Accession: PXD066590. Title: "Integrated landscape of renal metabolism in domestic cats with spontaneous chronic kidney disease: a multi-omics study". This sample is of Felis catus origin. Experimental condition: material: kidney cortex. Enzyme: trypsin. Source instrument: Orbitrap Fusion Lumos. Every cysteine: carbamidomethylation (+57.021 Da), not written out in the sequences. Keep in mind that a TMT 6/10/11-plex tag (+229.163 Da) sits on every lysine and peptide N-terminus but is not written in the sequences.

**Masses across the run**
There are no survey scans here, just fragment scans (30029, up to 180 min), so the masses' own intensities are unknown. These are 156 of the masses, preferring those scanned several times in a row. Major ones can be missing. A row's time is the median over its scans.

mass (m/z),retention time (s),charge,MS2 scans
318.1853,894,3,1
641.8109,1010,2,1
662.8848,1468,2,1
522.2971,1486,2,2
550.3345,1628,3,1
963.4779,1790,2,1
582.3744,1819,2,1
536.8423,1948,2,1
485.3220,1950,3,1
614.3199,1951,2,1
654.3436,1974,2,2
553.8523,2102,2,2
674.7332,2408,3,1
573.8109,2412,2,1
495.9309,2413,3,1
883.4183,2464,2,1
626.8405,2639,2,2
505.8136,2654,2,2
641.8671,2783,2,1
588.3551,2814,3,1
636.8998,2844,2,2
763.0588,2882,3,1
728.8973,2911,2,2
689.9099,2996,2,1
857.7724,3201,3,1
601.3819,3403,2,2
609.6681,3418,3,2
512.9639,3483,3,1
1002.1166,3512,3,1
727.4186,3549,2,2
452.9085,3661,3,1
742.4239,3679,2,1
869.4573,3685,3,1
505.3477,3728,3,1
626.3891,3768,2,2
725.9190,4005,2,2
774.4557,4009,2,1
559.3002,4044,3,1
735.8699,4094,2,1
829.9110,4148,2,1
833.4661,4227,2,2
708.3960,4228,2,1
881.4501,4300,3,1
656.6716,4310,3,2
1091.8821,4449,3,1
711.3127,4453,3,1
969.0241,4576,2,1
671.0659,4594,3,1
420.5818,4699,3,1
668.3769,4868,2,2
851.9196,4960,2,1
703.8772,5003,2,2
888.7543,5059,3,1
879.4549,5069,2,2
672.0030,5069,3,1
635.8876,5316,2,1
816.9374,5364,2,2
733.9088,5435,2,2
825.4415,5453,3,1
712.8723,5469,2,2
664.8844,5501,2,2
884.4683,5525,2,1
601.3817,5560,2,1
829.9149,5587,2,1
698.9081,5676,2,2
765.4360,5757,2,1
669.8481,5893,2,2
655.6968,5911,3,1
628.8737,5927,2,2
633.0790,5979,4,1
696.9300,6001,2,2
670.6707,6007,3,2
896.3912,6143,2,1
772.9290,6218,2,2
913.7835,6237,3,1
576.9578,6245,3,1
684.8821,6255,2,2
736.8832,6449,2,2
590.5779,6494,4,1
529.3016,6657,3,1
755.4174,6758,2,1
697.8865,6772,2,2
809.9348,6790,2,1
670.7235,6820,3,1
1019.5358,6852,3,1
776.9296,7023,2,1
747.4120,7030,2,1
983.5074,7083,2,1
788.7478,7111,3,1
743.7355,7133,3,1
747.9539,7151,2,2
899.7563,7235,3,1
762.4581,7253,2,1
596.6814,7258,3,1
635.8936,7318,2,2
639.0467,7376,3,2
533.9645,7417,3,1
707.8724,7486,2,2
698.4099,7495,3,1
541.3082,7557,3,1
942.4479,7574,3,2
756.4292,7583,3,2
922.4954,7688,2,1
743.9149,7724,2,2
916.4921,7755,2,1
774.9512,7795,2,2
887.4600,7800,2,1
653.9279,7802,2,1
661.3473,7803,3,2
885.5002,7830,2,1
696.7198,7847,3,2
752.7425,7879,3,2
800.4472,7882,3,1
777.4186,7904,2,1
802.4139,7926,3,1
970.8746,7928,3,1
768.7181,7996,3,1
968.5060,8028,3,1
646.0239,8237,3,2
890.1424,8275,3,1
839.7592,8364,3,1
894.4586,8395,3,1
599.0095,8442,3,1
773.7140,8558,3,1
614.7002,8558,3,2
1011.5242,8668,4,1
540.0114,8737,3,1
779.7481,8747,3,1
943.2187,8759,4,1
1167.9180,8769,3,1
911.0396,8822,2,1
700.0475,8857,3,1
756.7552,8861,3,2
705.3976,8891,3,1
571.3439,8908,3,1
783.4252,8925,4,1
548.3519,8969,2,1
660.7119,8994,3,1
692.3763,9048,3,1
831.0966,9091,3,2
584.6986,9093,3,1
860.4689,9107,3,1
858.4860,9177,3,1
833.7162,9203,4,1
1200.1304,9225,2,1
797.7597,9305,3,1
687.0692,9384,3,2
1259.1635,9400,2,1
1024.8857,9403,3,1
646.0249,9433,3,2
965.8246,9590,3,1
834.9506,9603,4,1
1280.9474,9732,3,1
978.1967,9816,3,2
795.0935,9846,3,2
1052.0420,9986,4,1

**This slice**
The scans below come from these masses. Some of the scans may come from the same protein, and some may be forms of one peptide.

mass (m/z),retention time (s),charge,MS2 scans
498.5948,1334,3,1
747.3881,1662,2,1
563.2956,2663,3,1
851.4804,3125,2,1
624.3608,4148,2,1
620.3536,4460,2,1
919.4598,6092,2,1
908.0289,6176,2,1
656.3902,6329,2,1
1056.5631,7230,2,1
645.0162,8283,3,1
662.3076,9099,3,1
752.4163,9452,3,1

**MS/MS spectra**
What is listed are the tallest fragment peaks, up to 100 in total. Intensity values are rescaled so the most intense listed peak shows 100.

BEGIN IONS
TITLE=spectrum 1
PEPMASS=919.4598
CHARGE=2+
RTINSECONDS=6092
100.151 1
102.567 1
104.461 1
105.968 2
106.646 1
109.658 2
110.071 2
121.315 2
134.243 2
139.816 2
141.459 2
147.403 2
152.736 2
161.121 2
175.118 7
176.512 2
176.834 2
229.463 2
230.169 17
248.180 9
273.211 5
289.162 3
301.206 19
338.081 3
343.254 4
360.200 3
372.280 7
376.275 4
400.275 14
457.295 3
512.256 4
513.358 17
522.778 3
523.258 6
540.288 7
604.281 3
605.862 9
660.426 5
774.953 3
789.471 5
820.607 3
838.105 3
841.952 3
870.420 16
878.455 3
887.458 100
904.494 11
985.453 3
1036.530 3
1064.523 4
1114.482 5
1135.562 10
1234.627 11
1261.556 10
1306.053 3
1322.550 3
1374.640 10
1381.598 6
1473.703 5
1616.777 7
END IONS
Top candidate: AVIFEDCAVPM(ox)ANR
Confidence: secure, 99%
Source protein: Acyl-CoA dehydrogenase family member 8 (ACAD8, A0ABI7XAX1)
Peak annotations: 175.118 y1, 230.169 intact tag, 273.211 a1, 289.162 y2, 301.206 b1, 360.200 y3, 372.280 a2, 400.275 b2, 513.358 b3, 540.288 y5-CH4SO, 604.281 y5, 660.426 b4, 789.471 b5, 870.420 y8-CH4SO, 887.458 prec-CH4SO++, 904.494 b6, 985.453 y9-CH4SO, 1036.530 a7, 1064.523 b7, 1135.562 b8, 1234.627 b9, 1261.556 y11-CH4SO, 1374.640 y12-CH4SO, 1473.703 y13-CH4SO

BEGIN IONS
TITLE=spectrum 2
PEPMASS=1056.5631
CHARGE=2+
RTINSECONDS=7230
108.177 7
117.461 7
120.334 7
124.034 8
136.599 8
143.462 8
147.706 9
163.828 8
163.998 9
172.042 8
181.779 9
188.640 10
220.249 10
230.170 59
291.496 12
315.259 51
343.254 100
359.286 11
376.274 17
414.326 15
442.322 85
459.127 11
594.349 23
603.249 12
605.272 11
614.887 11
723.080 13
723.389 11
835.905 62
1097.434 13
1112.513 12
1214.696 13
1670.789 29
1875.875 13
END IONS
Top candidate: IVPPQNFSNYESMK
Confidence: probable, 90%
Source protein: medium-chain acyl-CoA ligase (ACSM3, A0ABI7Z0V5)
Peak annotations: 230.170 intact tag, 315.259 a1, 343.254 b1, 376.274 y1, 414.326 a2, 442.322 b2, 594.349 y3, 723.389 y4, 835.905 y12++, 1670.789 y12

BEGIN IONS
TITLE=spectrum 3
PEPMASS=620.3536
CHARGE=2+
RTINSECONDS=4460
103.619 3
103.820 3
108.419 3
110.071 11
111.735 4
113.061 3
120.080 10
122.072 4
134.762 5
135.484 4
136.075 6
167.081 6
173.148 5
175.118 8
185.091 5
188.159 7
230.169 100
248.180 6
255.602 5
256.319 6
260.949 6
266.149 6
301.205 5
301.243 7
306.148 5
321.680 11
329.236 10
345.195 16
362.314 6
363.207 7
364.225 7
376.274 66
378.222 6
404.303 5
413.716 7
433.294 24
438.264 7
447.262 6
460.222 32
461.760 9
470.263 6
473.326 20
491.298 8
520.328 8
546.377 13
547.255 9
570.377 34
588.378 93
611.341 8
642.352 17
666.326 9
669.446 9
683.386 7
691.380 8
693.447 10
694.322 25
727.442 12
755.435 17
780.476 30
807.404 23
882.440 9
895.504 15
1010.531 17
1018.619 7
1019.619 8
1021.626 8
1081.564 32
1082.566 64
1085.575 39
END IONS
Top candidate: DDSFLGK
Confidence: secure, 99%
Source protein: Parvin alpha (PARVA, A0ABI7XCZ2)
Peak annotations: 120.080 F immonium, 230.169 intact tag, 345.195 b1, 376.274 y1, 433.294 y2, 460.222 b2, 546.377 y3, 547.255 b3, 611.341 prec-H2O++, 666.326 a4, 693.447 y4, 694.322 b4, 780.476 y5, 807.404 b5, 895.504 y6

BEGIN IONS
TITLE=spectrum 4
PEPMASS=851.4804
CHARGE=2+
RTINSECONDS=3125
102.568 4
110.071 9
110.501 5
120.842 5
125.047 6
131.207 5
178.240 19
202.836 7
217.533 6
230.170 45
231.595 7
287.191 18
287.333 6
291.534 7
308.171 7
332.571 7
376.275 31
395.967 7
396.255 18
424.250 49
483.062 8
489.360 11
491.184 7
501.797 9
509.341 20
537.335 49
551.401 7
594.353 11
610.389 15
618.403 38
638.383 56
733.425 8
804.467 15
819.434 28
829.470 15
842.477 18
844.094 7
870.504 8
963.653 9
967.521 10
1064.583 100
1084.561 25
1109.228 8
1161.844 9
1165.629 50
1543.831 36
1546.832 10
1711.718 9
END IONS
Top candidate: GHLTPYADELK
Confidence: secure, 99%
Source protein: Apolipoprotein A-IV (APOA4, M3W955)
Peak annotations: 110.071 H immonium, 230.170 intact tag, 287.191 b1, 376.275 y1, 396.255 a2, 424.250 b2, 489.360 y2, 509.341 a3, 537.335 b3, 610.389 a4, 618.403 y3, 638.383 b4, 733.425 y4, 804.467 y5, 842.477 prec-H2O++, 967.521 y6, 1064.583 y7, 1084.561 b8, 1165.629 y8

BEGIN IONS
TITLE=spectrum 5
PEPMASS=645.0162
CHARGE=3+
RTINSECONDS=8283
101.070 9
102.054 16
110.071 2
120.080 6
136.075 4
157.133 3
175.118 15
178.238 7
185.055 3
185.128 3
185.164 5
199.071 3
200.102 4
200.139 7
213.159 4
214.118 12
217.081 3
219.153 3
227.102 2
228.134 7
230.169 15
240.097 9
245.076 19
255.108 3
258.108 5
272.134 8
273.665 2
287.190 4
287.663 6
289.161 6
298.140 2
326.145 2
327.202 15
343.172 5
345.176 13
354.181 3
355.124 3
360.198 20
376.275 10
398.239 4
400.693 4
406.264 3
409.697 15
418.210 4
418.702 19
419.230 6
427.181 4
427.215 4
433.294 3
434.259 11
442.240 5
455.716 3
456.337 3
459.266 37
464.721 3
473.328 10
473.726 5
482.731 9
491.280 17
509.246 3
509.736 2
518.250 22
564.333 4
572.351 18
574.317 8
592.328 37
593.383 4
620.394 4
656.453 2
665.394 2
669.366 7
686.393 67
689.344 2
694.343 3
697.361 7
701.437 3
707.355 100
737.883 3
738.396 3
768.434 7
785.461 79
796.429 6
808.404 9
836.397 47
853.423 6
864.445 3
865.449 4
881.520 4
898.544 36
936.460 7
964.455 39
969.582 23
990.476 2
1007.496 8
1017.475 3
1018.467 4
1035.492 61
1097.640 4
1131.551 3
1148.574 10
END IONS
Top candidate: GFGTDEQAIVNIVANR
Confidence: secure, 99%
Source protein: Annexin (PPP3CB, A0ABI7ZKJ9)
Peak annotations: 101.070 Q immonium, 102.054 E immonium, 120.080 F immonium, 157.133 internal AI-CO, 175.118 y1, 185.128 internal AI, 185.164 internal IV-CO, 199.071 internal TD-H2O, 200.102 internal QA, 200.139 internal NI-CO, 213.159 internal IV, 214.118 internal VN, 217.081 internal TD, 228.134 internal NI, 230.169 intact tag, 240.097 internal EQ-H2O, 245.076 internal DE, 258.108 internal EQ, 272.134 y2-NH3, 287.190 b1, 289.161 y2, 327.202 internal IVN, 343.172 y3-NH3, 360.198 y3, 398.239 internal AIVN, 406.264 a2, 434.259 b2, 442.240 y4-NH3, 459.266 y4, 491.280 b3, 564.333 a4, 572.351 y5, 574.317 b4-H2O, 592.328 b4, 669.366 y6-NH3, 686.393 y6, 689.344 b5-H2O, 707.355 b5, 768.434 y7-NH3, 785.461 y7, 808.404 a6, 836.397 b6, 881.520 y8-NH3, 898.544 y8, 936.460 a7, 964.455 b7, 969.582 y9, 1007.496 a8, 1017.475 b8-H2O, 1018.467 b8-NH3, 1035.492 b8, 1097.640 y10, 1131.551 b9-NH3, 1148.574 b9

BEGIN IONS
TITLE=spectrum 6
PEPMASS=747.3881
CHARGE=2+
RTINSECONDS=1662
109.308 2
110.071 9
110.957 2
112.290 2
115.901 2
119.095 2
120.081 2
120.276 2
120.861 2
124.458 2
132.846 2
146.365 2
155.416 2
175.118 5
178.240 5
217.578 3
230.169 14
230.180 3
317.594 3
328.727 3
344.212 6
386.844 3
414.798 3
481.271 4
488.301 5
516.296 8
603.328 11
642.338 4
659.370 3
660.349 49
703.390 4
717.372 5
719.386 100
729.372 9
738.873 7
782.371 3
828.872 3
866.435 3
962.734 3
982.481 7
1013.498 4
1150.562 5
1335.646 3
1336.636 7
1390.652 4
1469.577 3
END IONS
Top candidate: NHFTVAQYER
Confidence: probable, 90%
Source protein: Sulfotransferase (LOC101086557, A0ABI7X3L8)
Peak annotations: 110.071 H immonium, 120.081 F immonium, 175.118 y1, 230.169 intact tag, 344.212 b1, 481.271 b2, 738.873 prec-NH3++, 866.435 y7, 1013.498 y8, 1150.562 y9

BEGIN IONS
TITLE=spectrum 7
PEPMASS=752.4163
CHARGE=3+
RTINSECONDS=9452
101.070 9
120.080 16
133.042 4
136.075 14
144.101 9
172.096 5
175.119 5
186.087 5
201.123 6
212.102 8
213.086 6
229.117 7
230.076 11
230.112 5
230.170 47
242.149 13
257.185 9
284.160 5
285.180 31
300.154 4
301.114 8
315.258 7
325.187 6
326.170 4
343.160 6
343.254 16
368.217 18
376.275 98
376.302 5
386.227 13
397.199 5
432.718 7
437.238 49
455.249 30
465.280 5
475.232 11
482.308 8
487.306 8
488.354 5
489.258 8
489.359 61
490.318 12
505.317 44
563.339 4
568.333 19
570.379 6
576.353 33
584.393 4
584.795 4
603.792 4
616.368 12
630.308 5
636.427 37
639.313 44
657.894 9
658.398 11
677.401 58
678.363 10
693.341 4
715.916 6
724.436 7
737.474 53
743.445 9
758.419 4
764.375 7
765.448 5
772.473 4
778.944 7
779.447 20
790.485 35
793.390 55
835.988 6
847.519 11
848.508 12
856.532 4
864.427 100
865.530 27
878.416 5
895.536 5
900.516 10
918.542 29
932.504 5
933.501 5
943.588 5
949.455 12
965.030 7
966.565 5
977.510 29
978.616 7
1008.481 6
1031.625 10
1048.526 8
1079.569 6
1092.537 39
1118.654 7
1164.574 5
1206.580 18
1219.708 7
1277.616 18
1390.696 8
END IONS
Top candidate: LYGDDALDNALQTFIK
Confidence: secure, 99%
Source protein: Importin N-terminal domain-containing protein (XPO7, A0ABI7Z9S0)
Peak annotations: 101.070 Q immonium, 120.080 F immonium, 136.075 Y immonium, 186.087 internal NA, 201.123 internal LD-CO, 212.102 internal QT-H2O, 229.117 internal LD, 230.076 internal DN, 230.112 internal QT, 230.170 intact tag, 242.149 internal LQ, 300.154 internal DAL, 301.114 internal DNA, 315.258 a1, 343.160 internal LDN, 343.254 b1, 376.275 y1, 489.359 y2, 563.339 b3, 636.427 y3, 678.363 b4, 737.474 y4, 793.390 b5, 847.519 y5-H2O, 848.508 y5-NH3, 864.427 b6, 865.530 y5, 977.510 b7, 978.616 y6, 1092.537 b8, 1206.580 b9, 1277.616 b10, 1390.696 b11

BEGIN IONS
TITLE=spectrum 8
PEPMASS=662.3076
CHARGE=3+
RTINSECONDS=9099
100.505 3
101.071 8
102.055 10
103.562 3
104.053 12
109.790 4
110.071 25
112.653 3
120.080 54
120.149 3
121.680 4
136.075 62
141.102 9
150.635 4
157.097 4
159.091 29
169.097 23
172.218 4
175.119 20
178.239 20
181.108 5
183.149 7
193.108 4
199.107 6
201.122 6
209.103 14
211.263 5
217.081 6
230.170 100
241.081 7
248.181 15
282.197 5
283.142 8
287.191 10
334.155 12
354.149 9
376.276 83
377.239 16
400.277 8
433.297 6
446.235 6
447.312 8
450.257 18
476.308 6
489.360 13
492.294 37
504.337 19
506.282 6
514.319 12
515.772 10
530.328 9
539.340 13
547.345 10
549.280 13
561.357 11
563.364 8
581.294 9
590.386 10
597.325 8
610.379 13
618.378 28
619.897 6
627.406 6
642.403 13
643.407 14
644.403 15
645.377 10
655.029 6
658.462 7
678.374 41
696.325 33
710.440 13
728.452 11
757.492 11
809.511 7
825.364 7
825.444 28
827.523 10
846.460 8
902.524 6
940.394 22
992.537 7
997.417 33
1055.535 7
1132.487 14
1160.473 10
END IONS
Top candidate: GYMDEDGYFWFVAR
Confidence: secure, 99%
Source protein: medium-chain acyl-CoA ligase (ACSM3, A0ABI7Z0V5)
Peak annotations: 102.055 E immonium, 104.053 M immonium, 120.080 F immonium, 136.075 Y immonium, 159.091 W immonium, 175.119 y1, 230.170 intact tag, 287.191 b1, 450.257 b2, 492.294 y4, 581.294 b3, 678.374 y5, 696.325 b4, 825.364 b5, 825.444 y6, 940.394 b6, 997.417 b7, 1132.487 a8, 1160.473 b8

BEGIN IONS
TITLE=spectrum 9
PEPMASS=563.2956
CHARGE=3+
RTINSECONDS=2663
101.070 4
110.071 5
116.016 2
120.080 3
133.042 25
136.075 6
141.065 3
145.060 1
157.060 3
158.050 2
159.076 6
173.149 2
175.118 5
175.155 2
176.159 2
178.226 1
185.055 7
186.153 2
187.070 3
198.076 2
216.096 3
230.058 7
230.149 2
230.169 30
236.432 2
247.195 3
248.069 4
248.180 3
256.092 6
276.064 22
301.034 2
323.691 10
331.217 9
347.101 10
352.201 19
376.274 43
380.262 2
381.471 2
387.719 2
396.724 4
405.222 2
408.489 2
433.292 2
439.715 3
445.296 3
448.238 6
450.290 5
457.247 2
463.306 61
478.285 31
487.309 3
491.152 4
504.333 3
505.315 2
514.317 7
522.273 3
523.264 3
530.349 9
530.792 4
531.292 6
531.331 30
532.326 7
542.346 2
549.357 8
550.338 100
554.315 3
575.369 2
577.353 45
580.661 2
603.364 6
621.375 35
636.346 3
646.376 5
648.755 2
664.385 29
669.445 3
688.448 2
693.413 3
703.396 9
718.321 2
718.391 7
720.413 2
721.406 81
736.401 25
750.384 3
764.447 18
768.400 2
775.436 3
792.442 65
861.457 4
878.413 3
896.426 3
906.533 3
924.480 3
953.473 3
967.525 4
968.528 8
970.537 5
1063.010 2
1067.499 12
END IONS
Top candidate: TFVSGACDASSK
Confidence: secure, 99%
Source protein: G protein subunit beta 4 (GNB4, A0ABI7Z5G8)
Peak annotations: 120.080 F immonium, 133.042 C(cam) immonium, 141.065 internal AS-H2O, 145.060 internal SG, 159.076 internal AS, 187.070 internal DA, 216.096 internal SGA, 230.169 intact tag, 248.069 internal CD-CO, 276.064 internal CD, 331.217 b1, 347.101 internal ACD, 376.274 y1, 439.715 y6-H2O++, 445.296 y2-H2O, 450.290 a2, 463.306 y2, 478.285 b2, 532.326 y3-H2O, 549.357 a3, 550.338 y3, 577.353 b3, 603.364 y4-H2O, 621.375 y4, 646.376 b4-H2O, 664.385 b4, 693.413 a5, 703.396 b5-H2O, 718.391 y5-H2O, 721.406 b5, 736.401 y5, 764.447 a6, 792.442 b6, 878.413 y6-H2O, 896.426 y6, 1067.499 b8

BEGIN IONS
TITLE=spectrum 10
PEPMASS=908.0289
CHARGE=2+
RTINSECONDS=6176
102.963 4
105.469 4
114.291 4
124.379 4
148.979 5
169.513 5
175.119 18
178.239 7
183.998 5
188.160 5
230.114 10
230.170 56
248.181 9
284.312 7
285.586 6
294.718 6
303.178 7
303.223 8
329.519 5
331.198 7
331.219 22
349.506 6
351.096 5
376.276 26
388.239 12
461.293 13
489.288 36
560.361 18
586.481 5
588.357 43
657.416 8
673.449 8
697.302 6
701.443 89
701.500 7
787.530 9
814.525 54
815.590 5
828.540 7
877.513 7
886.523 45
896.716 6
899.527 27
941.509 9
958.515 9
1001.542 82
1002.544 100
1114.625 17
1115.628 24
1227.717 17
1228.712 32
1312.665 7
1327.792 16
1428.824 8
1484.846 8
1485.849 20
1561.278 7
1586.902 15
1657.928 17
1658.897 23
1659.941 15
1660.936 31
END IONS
Top candidate: TGTVLIPGTTQLTQR
Confidence: secure, 99%
Source protein: medium-chain acyl-CoA ligase (ACSM3, A0ABI7Z0V5)
Peak annotations: 175.119 y1, 230.114 internal TQ, 230.170 intact tag, 303.178 y2, 303.223 a1, 331.219 b1, 388.239 b2, 461.293 a3, 489.288 b3, 560.361 a4, 588.357 b4, 673.449 a5, 701.443 b5, 814.525 b6, 899.527 prec-NH3++, 1001.542 y9, 1002.544 y9 isotope, 1114.625 y10, 1227.717 y11, 1484.846 y14

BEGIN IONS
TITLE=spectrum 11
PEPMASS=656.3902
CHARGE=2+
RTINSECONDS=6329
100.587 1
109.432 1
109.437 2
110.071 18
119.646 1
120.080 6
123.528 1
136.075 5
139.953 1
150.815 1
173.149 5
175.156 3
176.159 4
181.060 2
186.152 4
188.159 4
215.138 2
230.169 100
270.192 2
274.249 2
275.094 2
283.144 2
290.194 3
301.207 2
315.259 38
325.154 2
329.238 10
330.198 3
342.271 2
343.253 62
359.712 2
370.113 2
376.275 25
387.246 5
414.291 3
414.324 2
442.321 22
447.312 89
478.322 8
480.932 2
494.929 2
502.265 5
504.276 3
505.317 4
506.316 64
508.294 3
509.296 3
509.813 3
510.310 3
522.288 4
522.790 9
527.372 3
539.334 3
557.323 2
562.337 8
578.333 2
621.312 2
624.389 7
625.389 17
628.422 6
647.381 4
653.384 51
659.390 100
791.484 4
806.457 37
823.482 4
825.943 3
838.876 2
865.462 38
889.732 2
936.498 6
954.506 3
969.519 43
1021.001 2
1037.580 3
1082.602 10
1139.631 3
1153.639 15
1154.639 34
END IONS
Top candidate: IYFPDAK
Confidence: secure, 99%
Source protein: Acyl-coenzyme A thioesterase THEM4 (THEM4, A0ABI7ZEE3)
Peak annotations: 120.080 F immonium, 136.075 Y immonium, 230.169 intact tag, 315.259 a1, 330.198 y4++, 343.253 b1, 376.275 y1, 447.312 y2, 478.322 a2, 506.316 b2, 562.337 y3, 625.389 a3, 647.381 prec-H2O++, 653.384 b3, 659.390 y4, 806.457 y5, 865.462 b5, 936.498 b6, 969.519 y6

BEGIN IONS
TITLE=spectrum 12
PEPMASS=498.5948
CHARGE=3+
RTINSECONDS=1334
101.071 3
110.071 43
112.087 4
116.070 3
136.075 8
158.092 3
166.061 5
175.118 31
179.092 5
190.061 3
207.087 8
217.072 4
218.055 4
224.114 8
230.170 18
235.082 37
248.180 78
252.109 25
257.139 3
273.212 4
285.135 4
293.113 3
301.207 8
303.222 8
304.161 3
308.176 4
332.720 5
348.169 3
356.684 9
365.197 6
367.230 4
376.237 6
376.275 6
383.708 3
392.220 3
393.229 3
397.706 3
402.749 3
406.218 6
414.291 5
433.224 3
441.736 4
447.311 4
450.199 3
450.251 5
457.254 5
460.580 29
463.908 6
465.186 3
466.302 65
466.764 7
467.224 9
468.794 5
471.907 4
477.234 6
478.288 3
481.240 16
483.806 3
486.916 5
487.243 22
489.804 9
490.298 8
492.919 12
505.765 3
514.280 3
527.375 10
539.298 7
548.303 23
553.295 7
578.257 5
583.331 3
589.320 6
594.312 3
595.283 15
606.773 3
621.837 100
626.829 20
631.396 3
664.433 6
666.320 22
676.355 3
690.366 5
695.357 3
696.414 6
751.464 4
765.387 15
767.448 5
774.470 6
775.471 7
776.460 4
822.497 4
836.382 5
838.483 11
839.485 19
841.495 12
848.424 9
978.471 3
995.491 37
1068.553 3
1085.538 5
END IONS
Top candidate: NHFTVAQYER
Confidence: secure, 98%
Source protein: Sulfotransferase (LOC101086557, A0ABI7X3L8)
Peak annotations: 101.071 Q immonium, 110.071 H immonium, 112.087 R-NH3 immonium, 136.075 Y immonium, 158.092 y1-NH3, 175.118 y1, 230.170 intact tag, 304.161 y2, 356.684 b4-NH3++, 365.197 b4++, 406.218 b5-NH3++, 441.736 b6-NH3++, 450.199 y3-NH3, 450.251 b6++, 467.224 y3, 492.919 prec-NH3+++, 505.765 b7-NH3++, 514.280 b7++, 578.257 y4-NH3, 595.283 y4, 666.320 y5, 765.387 y6, 848.424 y7-H2O, 995.491 y8-H2O

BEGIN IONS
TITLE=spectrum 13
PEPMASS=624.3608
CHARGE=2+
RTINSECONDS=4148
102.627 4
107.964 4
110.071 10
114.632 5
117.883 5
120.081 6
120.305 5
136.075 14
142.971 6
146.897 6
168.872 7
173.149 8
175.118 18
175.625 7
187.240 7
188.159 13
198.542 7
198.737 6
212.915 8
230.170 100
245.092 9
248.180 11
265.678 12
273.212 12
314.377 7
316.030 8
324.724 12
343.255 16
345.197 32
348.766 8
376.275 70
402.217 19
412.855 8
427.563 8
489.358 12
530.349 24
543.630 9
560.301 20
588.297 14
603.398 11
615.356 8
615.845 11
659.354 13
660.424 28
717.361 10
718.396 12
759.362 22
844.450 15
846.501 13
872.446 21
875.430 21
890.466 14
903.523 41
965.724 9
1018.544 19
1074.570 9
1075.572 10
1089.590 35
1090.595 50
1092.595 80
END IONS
Top candidate: DGWGNLK
Confidence: secure, 99%
Source protein: medium-chain acyl-CoA ligase (ACSM3, A0ABI7Z0V5)
Peak annotations: 230.170 intact tag, 345.197 b1, 376.275 y1, 402.217 b2, 489.358 y2, 560.301 a3, 588.297 b3, 603.398 y3, 615.356 prec-H2O++, 615.845 prec-NH3++, 660.424 y4, 759.362 b5, 844.450 a6, 846.501 y5, 872.446 b6, 903.523 y6

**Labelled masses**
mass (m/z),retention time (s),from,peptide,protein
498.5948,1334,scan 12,NHFTVAQYER,Sulfotransferase (A0ABI7X3L8)
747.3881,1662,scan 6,NHFTVAQYER,Sulfotransferase (A0ABI7X3L8)
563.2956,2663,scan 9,TFVSGACDASSK,GNB4
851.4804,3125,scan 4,GHLTPYADELK,APOA4
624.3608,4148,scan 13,DGWGNLK,ACSM3
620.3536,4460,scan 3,DDSFLGK,PARVA
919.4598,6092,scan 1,AVIFEDCAVPM(ox)ANR,ACAD8
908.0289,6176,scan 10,TGTVLIPGTTQLTQR,ACSM3
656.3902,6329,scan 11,IYFPDAK,THEM4
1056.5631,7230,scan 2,IVPPQNFSNYESMK,ACSM3
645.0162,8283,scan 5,GFGTDEQAIVNIVANR,PPP3CB
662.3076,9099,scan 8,GYMDEDGYFWFVAR,ACSM3
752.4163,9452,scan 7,LYGDDALDNALQTFIK,XPO7

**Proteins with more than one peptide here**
- Scans 2, 8, 10 and 13: 4 peptides of medium-chain acyl-CoA ligase (ACSM3, A0ABI7Z0V5). These scans cover residues 34-47, 143-157, 203-209 and 463-476 of its 586 residues.